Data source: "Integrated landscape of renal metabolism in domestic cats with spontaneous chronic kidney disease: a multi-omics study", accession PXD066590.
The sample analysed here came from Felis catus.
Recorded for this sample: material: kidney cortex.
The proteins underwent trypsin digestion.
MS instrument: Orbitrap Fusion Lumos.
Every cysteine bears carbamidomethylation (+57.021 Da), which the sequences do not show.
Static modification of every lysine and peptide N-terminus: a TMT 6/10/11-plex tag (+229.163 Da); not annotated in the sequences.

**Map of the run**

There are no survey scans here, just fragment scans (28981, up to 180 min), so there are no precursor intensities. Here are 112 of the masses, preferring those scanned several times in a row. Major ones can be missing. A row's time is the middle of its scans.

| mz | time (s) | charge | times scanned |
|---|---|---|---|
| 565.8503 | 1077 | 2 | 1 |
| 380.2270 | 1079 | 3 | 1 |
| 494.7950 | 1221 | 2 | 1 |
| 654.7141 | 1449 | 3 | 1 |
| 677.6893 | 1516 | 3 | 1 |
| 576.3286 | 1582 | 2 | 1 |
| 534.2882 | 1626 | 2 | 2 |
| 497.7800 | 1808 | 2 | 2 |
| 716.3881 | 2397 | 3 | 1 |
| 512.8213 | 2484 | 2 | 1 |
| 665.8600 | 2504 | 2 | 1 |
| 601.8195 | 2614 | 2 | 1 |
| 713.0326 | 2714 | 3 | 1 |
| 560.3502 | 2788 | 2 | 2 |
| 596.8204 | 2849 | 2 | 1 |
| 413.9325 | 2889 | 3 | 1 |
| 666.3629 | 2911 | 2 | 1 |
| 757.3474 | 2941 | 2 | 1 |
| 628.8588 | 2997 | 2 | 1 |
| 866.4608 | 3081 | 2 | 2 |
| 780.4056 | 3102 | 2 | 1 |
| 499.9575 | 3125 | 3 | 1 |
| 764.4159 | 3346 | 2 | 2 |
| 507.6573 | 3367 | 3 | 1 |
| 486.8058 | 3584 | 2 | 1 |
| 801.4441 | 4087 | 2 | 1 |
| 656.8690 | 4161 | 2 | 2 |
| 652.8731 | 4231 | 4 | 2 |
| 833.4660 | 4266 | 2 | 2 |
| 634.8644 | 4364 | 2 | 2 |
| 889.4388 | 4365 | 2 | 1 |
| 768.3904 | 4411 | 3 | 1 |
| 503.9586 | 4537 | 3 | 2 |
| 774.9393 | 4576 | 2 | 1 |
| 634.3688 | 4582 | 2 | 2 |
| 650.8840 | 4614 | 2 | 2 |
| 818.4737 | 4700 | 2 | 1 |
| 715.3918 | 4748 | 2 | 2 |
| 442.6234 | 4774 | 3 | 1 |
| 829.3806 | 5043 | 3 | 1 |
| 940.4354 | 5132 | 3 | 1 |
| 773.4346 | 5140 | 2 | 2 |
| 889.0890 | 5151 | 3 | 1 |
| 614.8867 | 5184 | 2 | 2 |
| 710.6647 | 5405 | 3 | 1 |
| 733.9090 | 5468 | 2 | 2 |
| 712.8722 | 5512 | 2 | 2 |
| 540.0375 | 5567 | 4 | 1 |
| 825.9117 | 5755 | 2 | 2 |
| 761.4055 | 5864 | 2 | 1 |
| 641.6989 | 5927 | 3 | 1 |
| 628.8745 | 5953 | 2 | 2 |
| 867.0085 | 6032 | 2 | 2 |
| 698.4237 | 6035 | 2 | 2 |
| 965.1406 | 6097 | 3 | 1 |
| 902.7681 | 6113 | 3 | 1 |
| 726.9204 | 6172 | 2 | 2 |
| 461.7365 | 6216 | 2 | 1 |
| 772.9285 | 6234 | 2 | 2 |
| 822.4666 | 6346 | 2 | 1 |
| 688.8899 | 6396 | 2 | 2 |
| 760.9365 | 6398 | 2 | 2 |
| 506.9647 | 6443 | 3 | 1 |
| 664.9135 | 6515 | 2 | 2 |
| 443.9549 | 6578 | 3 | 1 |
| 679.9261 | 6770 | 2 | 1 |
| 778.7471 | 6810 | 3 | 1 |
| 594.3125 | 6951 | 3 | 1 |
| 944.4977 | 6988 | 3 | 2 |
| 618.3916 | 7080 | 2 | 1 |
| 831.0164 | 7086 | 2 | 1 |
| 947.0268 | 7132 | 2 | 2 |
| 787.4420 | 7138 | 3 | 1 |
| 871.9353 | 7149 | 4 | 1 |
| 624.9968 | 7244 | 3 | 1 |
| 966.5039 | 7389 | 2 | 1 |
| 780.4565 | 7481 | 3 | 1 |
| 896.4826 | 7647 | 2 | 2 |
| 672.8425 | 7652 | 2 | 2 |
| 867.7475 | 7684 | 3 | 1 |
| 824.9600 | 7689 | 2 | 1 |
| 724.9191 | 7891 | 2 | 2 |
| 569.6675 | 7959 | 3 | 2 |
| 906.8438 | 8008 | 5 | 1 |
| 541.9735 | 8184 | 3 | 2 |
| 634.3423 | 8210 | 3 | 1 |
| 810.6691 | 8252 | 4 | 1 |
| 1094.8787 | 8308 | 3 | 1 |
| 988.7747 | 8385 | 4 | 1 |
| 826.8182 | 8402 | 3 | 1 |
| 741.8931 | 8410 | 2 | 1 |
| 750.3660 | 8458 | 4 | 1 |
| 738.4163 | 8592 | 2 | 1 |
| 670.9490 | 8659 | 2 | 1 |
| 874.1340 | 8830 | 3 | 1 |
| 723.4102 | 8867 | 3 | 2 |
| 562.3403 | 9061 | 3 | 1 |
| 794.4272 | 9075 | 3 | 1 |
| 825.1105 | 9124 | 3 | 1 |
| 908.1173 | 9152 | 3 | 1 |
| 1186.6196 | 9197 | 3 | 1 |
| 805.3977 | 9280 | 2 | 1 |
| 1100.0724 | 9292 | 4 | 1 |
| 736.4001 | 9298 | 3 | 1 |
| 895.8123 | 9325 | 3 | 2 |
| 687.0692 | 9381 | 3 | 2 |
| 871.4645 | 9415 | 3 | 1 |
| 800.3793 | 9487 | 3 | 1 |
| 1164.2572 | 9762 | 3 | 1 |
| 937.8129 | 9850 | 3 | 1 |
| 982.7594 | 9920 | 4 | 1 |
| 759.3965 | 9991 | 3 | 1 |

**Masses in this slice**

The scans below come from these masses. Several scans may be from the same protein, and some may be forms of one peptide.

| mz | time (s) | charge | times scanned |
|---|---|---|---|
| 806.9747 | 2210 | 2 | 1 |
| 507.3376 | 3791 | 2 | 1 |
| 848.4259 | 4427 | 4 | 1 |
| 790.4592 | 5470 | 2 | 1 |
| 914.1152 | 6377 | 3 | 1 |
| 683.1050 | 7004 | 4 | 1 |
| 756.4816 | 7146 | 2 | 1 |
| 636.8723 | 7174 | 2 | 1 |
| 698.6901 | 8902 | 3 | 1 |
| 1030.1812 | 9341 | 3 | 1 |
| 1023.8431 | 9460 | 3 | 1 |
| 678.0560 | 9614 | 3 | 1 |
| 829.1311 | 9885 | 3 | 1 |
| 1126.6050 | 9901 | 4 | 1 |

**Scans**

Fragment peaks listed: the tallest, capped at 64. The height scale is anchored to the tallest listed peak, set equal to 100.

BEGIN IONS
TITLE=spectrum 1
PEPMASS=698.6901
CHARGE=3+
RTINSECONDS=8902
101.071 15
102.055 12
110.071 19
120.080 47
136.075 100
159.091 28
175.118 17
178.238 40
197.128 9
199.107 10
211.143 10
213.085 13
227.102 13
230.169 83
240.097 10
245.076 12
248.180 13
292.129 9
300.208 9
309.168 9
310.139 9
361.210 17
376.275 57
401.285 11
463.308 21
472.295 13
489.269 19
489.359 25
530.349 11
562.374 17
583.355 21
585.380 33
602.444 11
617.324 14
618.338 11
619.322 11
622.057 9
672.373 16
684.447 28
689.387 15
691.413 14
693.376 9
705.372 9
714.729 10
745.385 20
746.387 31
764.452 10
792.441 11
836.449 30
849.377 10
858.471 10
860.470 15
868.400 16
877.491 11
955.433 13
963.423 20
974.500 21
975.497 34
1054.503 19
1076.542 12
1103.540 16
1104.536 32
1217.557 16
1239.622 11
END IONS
Likeliest peptide: NFFDDSVYWEVSK
Confidence: 0.99
From: Ammonium transporter Rh type A (RHAG, A0ABI7YJT5)
Ion assignments:
m/z 102.06: imm. E
m/z 120.08: imm. F
m/z 136.08: imm. Y
m/z 159.09: imm. W
m/z 230.17: cleaved tag
m/z 376.28: y1+
m/z 463.31: y2+
m/z 562.37: y3+
m/z 691.41: y4+
m/z 860.47: y5-NH3+
m/z 868.40: b5+
m/z 877.49: y5+
m/z 955.43: b6+
m/z 1054.50: b7+
m/z 1217.56: b8+

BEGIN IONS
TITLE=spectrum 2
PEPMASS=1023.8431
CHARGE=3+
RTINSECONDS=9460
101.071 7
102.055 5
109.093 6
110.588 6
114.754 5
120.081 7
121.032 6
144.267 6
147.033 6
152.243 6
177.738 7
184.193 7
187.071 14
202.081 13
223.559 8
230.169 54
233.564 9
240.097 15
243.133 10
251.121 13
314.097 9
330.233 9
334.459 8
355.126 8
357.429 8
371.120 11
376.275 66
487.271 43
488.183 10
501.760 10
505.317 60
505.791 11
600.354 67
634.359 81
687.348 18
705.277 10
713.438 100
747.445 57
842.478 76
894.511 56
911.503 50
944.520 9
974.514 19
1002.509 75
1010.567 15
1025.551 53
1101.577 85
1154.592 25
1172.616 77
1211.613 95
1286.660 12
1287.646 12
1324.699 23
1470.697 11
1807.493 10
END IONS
Likeliest peptide: QELIECVANSDEQLGEMFLEEK
Confidence: 0.99
From: Elongation factor G, mitochondrial (GFM1, A0ABI7WXX5)
Ion assignments:
m/z 101.07: imm. Q
m/z 102.06: imm. E
m/z 120.08: imm. F
m/z 187.07: int(GE)
m/z 202.08: int(NS)
m/z 230.17: cleaved tag
m/z 243.13: int(EL)
m/z 330.23: a1+
m/z 376.28: y1+
m/z 487.27: b2+
m/z 505.32: y2+
m/z 600.35: b3+
m/z 634.36: y3+
m/z 713.44: b4+
m/z 747.45: y4+
m/z 842.48: b5+
m/z 894.51: y5+
m/z 974.51: a6+
m/z 1002.51: b6+
m/z 1025.55: y6+
m/z 1101.58: b7+
m/z 1154.59: y7+
m/z 1172.62: b8+
m/z 1211.61: y8+
m/z 1286.66: b9+
m/z 1324.70: y9+
m/z 1470.70: b11-H2O+

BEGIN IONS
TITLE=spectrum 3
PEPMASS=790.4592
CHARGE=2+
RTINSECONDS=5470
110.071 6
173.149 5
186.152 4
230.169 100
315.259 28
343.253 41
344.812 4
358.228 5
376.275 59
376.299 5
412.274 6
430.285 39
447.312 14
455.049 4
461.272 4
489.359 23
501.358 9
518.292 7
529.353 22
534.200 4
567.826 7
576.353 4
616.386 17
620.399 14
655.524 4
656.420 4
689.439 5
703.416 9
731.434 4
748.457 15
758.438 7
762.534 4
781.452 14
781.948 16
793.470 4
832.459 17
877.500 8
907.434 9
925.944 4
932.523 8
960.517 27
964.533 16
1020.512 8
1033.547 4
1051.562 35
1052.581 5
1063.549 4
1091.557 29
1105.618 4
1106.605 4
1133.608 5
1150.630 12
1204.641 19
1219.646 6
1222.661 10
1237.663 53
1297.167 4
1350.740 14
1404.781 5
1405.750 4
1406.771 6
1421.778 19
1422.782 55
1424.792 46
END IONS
Likeliest peptide: ISVSSEQMLK
Confidence: 0.99
From: Carbonic anhydrase (CA2, A0ABI7XXV4)
Ion assignments:
m/z 230.17: cleaved tag
m/z 315.26: a1+
m/z 343.25: b1+
m/z 376.28: y1+
m/z 412.27: b2-H2O+
m/z 430.29: b2+
m/z 489.36: y2+
m/z 501.36: a3+
m/z 529.35: b3+
m/z 616.39: b4+
m/z 620.40: y3+
m/z 703.42: b5+
m/z 731.43: y4-NH3+
m/z 748.46: y4+
m/z 781.45: parent-H2O++
m/z 781.95: parent-NH3++
m/z 832.46: b6+
m/z 877.50: y5+
m/z 932.52: a7+
m/z 960.52: b7+
m/z 964.53: y6+
m/z 1033.55: y7-H2O+
m/z 1051.56: y7+
m/z 1091.56: b8+
m/z 1133.61: y8-NH3+
m/z 1150.63: y8+
m/z 1204.64: b9+
m/z 1219.65: y9-H2O+
m/z 1237.66: y9+

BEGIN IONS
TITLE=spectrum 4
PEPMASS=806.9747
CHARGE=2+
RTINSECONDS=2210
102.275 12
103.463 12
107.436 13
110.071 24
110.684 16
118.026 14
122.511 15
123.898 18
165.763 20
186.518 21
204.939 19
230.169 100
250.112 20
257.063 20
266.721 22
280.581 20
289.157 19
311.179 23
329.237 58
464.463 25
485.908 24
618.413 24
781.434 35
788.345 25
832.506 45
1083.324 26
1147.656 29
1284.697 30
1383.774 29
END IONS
Likeliest peptide: VHSEVASLANK
Confidence: 0.90
From: HotDog ACOT-type domain-containing protein (ACOT9, A0ABI7VY20)
Ion assignments:
m/z 110.07: imm. H
m/z 230.17: cleaved tag
m/z 329.24: b1+
m/z 781.43: b5+
m/z 832.51: y6+
m/z 1147.66: y9+
m/z 1284.70: y10+

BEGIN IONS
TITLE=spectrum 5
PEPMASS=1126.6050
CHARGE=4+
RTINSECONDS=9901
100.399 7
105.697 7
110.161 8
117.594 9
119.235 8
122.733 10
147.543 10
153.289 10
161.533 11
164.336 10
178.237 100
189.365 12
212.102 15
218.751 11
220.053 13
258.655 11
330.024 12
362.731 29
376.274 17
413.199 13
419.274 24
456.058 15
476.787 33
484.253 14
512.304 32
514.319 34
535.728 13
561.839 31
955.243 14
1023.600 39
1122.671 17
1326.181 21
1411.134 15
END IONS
Likeliest peptide: GVQPLLDAVLEYLPNPSEVQNYAILNQDDDSKEK at M+1
Confidence: 0.60
Could also be: none of these 0.40
From: Elongation factor G, mitochondrial (GFM1, A0ABI7WXX5), if the peptide is right
Ion assignments:
m/z 376.27: y1+
m/z 514.32: b3+
m/z 1023.60: b8+
m/z 1122.67: b9+
m/z 1326.18: y19++

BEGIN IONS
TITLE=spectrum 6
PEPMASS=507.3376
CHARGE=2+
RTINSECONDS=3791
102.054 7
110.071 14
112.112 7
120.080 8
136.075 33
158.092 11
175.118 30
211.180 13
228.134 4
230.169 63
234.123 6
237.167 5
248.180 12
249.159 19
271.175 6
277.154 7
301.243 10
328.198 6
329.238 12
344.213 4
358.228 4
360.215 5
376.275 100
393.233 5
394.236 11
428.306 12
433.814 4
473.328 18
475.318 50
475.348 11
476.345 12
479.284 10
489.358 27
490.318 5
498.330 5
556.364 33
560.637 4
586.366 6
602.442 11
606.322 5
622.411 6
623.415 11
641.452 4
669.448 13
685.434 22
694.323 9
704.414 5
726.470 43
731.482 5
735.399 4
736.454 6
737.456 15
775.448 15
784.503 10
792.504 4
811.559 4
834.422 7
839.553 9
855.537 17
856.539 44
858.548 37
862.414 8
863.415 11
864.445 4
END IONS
Likeliest peptide: VVQIGIR
Confidence: 0.99
From: Agmatinase (AGMAT, A0ABI7ZF12)
Ion assignments:
m/z 158.09: y1-NH3+
m/z 175.12: y1+
m/z 230.17: cleaved tag
m/z 271.18: y2-NH3+
m/z 301.24: a1+
m/z 328.20: y3-NH3+
m/z 329.24: b1+
m/z 428.31: b2+
m/z 498.33: parent-H2O++
m/z 556.36: b3+
m/z 586.37: y5+
m/z 641.45: a4+
m/z 669.45: b4+
m/z 685.43: y6+
m/z 726.47: b5+
m/z 811.56: a6+
m/z 839.55: b6+

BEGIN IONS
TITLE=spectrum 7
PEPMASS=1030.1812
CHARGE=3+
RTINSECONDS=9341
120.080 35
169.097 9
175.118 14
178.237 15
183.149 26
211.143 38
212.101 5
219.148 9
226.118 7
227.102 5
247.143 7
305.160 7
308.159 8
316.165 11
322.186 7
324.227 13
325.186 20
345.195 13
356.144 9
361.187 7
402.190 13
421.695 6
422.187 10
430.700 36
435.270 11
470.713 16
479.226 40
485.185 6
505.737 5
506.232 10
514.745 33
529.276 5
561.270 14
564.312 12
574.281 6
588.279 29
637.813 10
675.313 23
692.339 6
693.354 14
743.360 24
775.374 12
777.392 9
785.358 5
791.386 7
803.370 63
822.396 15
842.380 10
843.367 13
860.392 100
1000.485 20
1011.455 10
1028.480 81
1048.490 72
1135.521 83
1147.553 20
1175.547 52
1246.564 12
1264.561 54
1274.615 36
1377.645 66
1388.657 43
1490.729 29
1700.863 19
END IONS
Likeliest peptide: DSENQGPAFVNPLILESPEEEELFR
Confidence: 0.99
From: HotDog ACOT-type domain-containing protein (ACOT9, A0ABI7VY20)
Ion assignments:
m/z 120.08: imm. F
m/z 169.10: int(PA)
m/z 175.12: y1+
m/z 183.15: int(PL-CO)
m/z 211.14: int(PL)
m/z 212.10: int(NP)
m/z 219.15: int(FV-CO)
m/z 226.12: int(GPA)
m/z 227.10: int(PE)
m/z 247.14: int(FV)
m/z 305.16: y2-NH3+
m/z 316.17: int(PAF)
m/z 322.19: y2+
m/z 324.23: int(PLI)
m/z 325.19: int(NPL)
m/z 345.20: b1+
m/z 356.14: int(PEE)
m/z 361.19: int(FVN)
m/z 435.27: y3+
m/z 485.19: int(PEEE)
m/z 529.28: int(PAFVN)
m/z 561.27: b3+
m/z 564.31: y4+
m/z 675.31: b4+
m/z 693.35: y5+
m/z 775.37: a5+
m/z 785.36: b5-H2O+
m/z 803.37: b5+
m/z 822.40: y6+
m/z 842.38: b6-H2O+
m/z 843.37: b6-NH3+
m/z 860.39: b6+
m/z 1000.49: a8+
m/z 1011.46: b8-NH3+
m/z 1028.48: b8+
m/z 1048.49: y8+
m/z 1135.52: y9+
m/z 1147.55: a9+
m/z 1175.55: b9+
m/z 1246.56: y10-H2O+
m/z 1264.56: y10+
m/z 1274.62: b10+
m/z 1377.65: y11+
m/z 1388.66: b11+
m/z 1490.73: y12+
m/z 1700.86: y14+

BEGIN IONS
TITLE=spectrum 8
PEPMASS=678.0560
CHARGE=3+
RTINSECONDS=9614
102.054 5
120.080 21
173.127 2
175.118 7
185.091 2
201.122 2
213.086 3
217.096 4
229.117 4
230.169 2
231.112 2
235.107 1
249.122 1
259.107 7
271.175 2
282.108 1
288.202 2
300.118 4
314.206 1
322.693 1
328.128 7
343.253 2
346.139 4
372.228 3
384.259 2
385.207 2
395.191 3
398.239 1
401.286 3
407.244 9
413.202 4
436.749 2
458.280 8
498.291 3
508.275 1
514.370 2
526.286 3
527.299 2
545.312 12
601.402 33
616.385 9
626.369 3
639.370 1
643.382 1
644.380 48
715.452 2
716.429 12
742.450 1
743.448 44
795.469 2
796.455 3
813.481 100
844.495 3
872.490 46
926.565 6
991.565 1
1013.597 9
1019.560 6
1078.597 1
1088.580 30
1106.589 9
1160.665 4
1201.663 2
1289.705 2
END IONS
Likeliest peptide: LDSVVEFSIPDSLLIR
Confidence: 0.99
From: Adenylate kinase 2, mitochondrial (AK2, A0ABI8AP21)
Ion assignments:
m/z 102.05: imm. E
m/z 120.08: imm. F
m/z 173.13: int(SI-CO)
m/z 175.12: y1+
m/z 185.09: int(PD-CO)
m/z 201.12: int(SI)
m/z 213.09: int(PD)
m/z 217.10: int(FS-H2O)
m/z 229.12: int(VE)
m/z 230.17: cleaved tag
m/z 235.11: int(FS)
m/z 271.18: y2-NH3+
m/z 282.11: int(PDS-H2O)
m/z 288.20: y2+
m/z 300.12: int(PDS)
m/z 314.21: int(SLL)
m/z 343.25: b1+
m/z 384.26: y3-NH3+
m/z 398.24: y7-H2O++
m/z 401.29: y3+
m/z 407.24: y7++
m/z 413.20: int(SIPD)
m/z 458.28: b2+
m/z 514.37: y4+
m/z 526.29: int(PDSLL)
m/z 527.30: b3-H2O+
m/z 545.31: b3+
m/z 601.40: y5+
m/z 616.39: a4+
m/z 626.37: b4-H2O+
m/z 639.37: int(PDSLLI)
m/z 644.38: b4+
m/z 715.45: a5+
m/z 716.43: y6+
m/z 743.45: b5+
m/z 795.47: y7-H2O+
m/z 796.46: y7-NH3+
m/z 813.48: y7+
m/z 844.50: a6+
m/z 872.49: b6+
m/z 926.57: y8+
m/z 991.57: a7+
m/z 1013.60: y9+
m/z 1019.56: b7+
m/z 1078.60: a8+
m/z 1088.58: b8-H2O+
m/z 1106.59: b8+
m/z 1160.67: y10+
m/z 1201.66: b9-H2O+
m/z 1289.71: y11+

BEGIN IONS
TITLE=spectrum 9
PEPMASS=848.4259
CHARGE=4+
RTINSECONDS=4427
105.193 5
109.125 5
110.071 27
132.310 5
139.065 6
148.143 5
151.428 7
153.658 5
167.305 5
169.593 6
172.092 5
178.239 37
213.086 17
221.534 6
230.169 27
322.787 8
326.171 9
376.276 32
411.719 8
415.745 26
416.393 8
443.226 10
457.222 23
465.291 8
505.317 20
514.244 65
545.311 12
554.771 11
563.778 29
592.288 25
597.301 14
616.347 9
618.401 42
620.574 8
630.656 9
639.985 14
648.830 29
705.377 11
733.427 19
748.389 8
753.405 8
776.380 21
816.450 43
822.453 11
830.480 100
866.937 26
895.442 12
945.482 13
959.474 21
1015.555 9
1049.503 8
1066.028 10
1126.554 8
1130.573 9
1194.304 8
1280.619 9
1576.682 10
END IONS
Likeliest peptide: SVEACHNVGLLAHDGQVNEDGQPDLEK at M+1
Confidence: 0.99
From: Cytochrome c oxidase assembly factor 7 (COA7, A0ABI7Z686)
Ion assignments:
m/z 110.07: imm. H
m/z 213.09: int(PD)
m/z 230.17: cleaved tag
m/z 326.17: int(PDL)
m/z 376.28: y1+
m/z 415.75: y5++
m/z 457.22: b6++
m/z 505.32: y2+
m/z 514.24: b7++
m/z 545.31: b3+
m/z 554.77: b8-H2O++
m/z 563.78: b8++
m/z 592.29: b9++
m/z 597.30: b15+++
m/z 616.35: b4+
m/z 618.40: y3+
m/z 639.99: b16+++
m/z 648.83: b10++
m/z 705.38: b11++
m/z 733.43: y4+
m/z 748.39: a5+
m/z 776.38: b5+
m/z 830.48: y5+
m/z 866.94: b14++
m/z 895.44: b15++
m/z 959.47: b16++
m/z 1015.56: y7+
m/z 1066.03: b18++
m/z 1126.55: b8+

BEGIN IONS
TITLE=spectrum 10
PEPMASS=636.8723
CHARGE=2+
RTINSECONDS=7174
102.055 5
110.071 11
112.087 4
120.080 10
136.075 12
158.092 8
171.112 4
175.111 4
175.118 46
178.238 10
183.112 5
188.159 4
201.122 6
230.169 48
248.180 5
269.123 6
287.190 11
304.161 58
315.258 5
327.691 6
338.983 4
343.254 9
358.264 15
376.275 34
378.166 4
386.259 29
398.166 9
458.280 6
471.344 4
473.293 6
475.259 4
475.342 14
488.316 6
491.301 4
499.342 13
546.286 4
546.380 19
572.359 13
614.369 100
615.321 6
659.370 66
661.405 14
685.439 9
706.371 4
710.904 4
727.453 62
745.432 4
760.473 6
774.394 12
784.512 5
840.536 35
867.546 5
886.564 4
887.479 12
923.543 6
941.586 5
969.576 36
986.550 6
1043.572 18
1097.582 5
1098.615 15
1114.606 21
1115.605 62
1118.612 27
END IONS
Likeliest peptide: GVIDLIEER
Confidence: 0.99
From: Elongation factor G, mitochondrial (GFM1, A0ABI7WXX5)
Ion assignments:
m/z 102.06: imm. E
m/z 112.09: imm. R-NH3
m/z 158.09: y1-NH3+
m/z 175.12: y1+
m/z 230.17: cleaved tag
m/z 287.19: b1+
m/z 304.16: y2+
m/z 358.26: a2+
m/z 386.26: b2+
m/z 471.34: a3+
m/z 499.34: b3+
m/z 546.29: y4+
m/z 614.37: b4+
m/z 659.37: y5+
m/z 727.45: b5+
m/z 774.39: y6+
m/z 840.54: b6+
m/z 887.48: y7+
m/z 941.59: a7+
m/z 969.58: b7+
m/z 986.55: y8+
m/z 1098.62: b8+

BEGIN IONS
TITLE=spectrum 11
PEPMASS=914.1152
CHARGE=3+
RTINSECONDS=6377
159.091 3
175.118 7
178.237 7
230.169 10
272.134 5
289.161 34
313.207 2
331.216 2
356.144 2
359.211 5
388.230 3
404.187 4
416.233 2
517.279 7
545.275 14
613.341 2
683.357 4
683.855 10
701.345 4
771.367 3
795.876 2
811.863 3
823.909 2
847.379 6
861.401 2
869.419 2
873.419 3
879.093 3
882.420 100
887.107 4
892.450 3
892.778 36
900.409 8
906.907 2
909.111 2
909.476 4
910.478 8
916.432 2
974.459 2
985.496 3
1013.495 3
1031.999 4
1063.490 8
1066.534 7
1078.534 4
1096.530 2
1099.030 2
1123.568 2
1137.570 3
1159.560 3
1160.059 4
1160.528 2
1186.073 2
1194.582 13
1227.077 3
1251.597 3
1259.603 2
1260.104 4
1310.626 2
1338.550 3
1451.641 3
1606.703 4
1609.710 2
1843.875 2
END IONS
Likeliest peptide: EGEPEELM(+15.99)VDNWRPAQPLNNR at M+1
Confidence: 0.55
Could also be: EGEPEELM(+15.99)VDNWRPAQPLN(+0.98)NR 0.30; none of these 0.15
Deamidation and a 13C precursor both add about 1 Da.
From: Carbonic anhydrase (CA2, A0ABI7XXV4)
Ion assignments under the best match:
m/z 159.09: imm. W
m/z 175.12: y1+
m/z 230.17: cleaved tag
m/z 272.13: y2-NH3+
m/z 289.16: y2+
m/z 331.22: a1+
m/z 356.14: int(EPE)
m/z 359.21: b1+
m/z 416.23: b2+
m/z 517.28: a3+
m/z 545.28: b3+
m/z 613.34: y5+
m/z 683.36: y11++
m/z 683.86: y11++ M+1
m/z 771.37: b5+
m/z 892.45: y8-NH3+
m/z 900.41: b6+
m/z 909.48: y8+
m/z 910.48: y8+ M+1
m/z 985.50: a7+
m/z 1013.50: b7+
m/z 1096.53: b8-CH4SO+
m/z 1160.06: b18-H2O++
m/z 1160.53: b8+
m/z 1259.60: b9+
m/z 1310.63: b10-CH4SO+

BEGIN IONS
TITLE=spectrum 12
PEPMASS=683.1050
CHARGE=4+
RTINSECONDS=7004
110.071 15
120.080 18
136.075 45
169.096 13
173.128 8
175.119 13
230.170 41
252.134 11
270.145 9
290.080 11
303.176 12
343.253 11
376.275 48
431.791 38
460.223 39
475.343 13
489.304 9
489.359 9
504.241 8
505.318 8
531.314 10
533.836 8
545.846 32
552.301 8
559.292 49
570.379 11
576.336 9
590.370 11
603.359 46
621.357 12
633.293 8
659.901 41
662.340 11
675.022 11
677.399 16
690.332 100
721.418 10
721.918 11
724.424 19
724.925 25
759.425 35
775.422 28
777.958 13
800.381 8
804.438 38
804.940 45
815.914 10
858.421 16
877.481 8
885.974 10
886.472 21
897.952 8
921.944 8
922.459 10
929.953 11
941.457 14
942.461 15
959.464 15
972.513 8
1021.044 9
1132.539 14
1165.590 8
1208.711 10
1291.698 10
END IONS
Likeliest peptide: DDVMPATYCEIDLDKEK
Confidence: 0.99
From: Transmembrane 9 superfamily member (TM9SF3, A0ABI7WYQ7)
Ion assignments:
m/z 136.08: imm. Y
m/z 169.10: int(PA)
m/z 230.17: cleaved tag
m/z 252.13: int(PAT-H2O)
m/z 270.15: int(PAT)
m/z 290.08: int(CE)
m/z 376.28: y1+
m/z 431.79: y3++
m/z 460.22: b2+
m/z 489.30: y4++
m/z 505.32: y2+
m/z 545.85: y5++
m/z 559.29: b3+
m/z 603.36: y6++
m/z 659.90: y7++
m/z 662.34: a4+
m/z 690.33: b4+
m/z 724.42: y8++
m/z 724.93: y8++ M+1
m/z 804.44: y9++
m/z 804.94: y9++ M+1
m/z 858.42: b6+
m/z 885.97: y10++
m/z 886.47: y10++ M+1
m/z 941.46: b7-H2O+
m/z 942.46: b7-H2O+ M+1
m/z 959.46: b7+

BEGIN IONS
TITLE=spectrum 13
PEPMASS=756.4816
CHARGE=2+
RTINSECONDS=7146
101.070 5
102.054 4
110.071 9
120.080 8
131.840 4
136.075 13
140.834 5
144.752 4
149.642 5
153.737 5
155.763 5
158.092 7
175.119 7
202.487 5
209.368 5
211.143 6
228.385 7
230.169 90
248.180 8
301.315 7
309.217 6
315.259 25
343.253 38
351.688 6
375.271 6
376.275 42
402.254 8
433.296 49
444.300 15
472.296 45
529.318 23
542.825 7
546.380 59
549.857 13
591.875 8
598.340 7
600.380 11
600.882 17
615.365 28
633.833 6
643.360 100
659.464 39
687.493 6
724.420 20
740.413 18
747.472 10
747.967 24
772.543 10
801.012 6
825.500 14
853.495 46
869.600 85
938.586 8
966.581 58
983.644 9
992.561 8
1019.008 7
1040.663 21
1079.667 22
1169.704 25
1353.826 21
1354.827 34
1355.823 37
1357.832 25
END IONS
Likeliest peptide: LEGNPIILGK
Confidence: 0.99
From: Mimecan (OGN, A0ABI7X2D5)
Ion assignments:
m/z 102.05: imm. E
m/z 211.14: int(PI)
m/z 230.17: cleaved tag
m/z 315.26: a1+
m/z 343.25: b1+
m/z 376.28: y1+
m/z 433.30: y2+
m/z 444.30: a2+
m/z 472.30: b2+
m/z 529.32: b3+
m/z 546.38: y3+
m/z 615.37: a4+
m/z 643.36: b4+
m/z 659.46: y4+
m/z 740.41: b5+
m/z 747.47: parent-H2O++
m/z 747.97: parent-NH3++
m/z 772.54: y5+
m/z 825.50: a6+
m/z 853.50: b6+
m/z 869.60: y6+
m/z 938.59: a7+
m/z 966.58: b7+
m/z 983.64: y7+
m/z 1040.66: y8+
m/z 1079.67: b8+
m/z 1169.70: y9+

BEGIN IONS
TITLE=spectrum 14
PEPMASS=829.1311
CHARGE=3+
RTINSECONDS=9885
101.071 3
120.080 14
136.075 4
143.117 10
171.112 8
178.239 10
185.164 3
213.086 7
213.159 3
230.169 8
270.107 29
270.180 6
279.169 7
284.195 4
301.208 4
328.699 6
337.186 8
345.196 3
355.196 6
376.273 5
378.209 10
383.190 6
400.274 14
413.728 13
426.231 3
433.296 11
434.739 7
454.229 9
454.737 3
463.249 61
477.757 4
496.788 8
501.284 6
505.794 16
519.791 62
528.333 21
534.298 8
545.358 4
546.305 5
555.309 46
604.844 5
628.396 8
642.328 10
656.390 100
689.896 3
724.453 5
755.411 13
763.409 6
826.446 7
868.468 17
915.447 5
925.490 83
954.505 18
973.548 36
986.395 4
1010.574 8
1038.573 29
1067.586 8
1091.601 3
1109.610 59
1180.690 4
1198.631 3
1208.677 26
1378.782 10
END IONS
Likeliest peptide: DPEALAQLMLSIPLTNDGK at M+1
Confidence: 0.90
From: Adaptor protein, phosphotyrosine interacting with PH domain and leucine zipper 2 (APPL2, A0ABI7ZSX2)
Ion assignments:
m/z 101.07: imm. Q
m/z 230.17: cleaved tag
m/z 345.20: b1+
m/z 376.27: y1+
m/z 433.30: y2+
m/z 642.33: b4+
m/z 755.41: b5+
m/z 763.41: y5+
m/z 826.45: b6+
m/z 954.51: b7+
m/z 973.55: y7+
m/z 1067.59: b8+
m/z 1198.63: b9+

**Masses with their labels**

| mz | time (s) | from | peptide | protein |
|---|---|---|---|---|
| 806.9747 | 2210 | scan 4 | VHSEVASLANK | ACOT9 |
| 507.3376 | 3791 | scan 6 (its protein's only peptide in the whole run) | VVQIGIR | AGMAT (rests on one peptide) |
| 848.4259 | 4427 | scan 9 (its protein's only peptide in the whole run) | SVEACHNVGLLAHDGQVNEDGQPDLEK at M+1 | COA7 (rests on one peptide) |
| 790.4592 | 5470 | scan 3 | ISVSSEQMLK | CA2 |
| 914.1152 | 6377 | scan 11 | EGEPEELM(+15.99)VDNWRPAQPLNNR at M+1 (uncertain) | CA2 |
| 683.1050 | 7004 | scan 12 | DDVMPATYCEIDLDKEK | TM9SF3 |
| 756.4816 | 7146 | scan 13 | LEGNPIILGK | OGN |
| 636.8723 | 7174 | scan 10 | GVIDLIEER | GFM1 |
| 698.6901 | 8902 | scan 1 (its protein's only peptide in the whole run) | NFFDDSVYWEVSK | RHAG (rests on one peptide) |
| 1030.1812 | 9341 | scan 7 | DSENQGPAFVNPLILESPEEEELFR | ACOT9 |
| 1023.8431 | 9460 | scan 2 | QELIECVANSDEQLGEMFLEEK | GFM1 |
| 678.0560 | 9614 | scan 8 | LDSVVEFSIPDSLLIR | AK2 |
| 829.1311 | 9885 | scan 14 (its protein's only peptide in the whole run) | DPEALAQLMLSIPLTNDGK at M+1 | APPL2 (rests on one peptide) |
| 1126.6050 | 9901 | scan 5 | GVQPLLDAVLEYLPNPSEVQNYAILNQDDDSKEK at M+1 (uncertain) | GFM1, if the peptide is right |

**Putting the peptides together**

- Scans 2 and 10: 2 peptides of Elongation factor G, mitochondrial (GFM1, A0ABI7WXX5). These scans cover residues 216-224 and 254-275 of its 754 residues. Scan 5 may belong here too.
- Scans 3 and 11: 2 peptides of Carbonic anhydrase (CA2, A0ABI7XXV4). These scans cover residues 215-224 and 233-253 of its 260 residues.
- Scans 4 and 7: 2 peptides of HotDog ACOT-type domain-containing protein (ACOT9, A0ABI7VY20). These scans cover residues 217-241 and 383-393 of its 449 residues.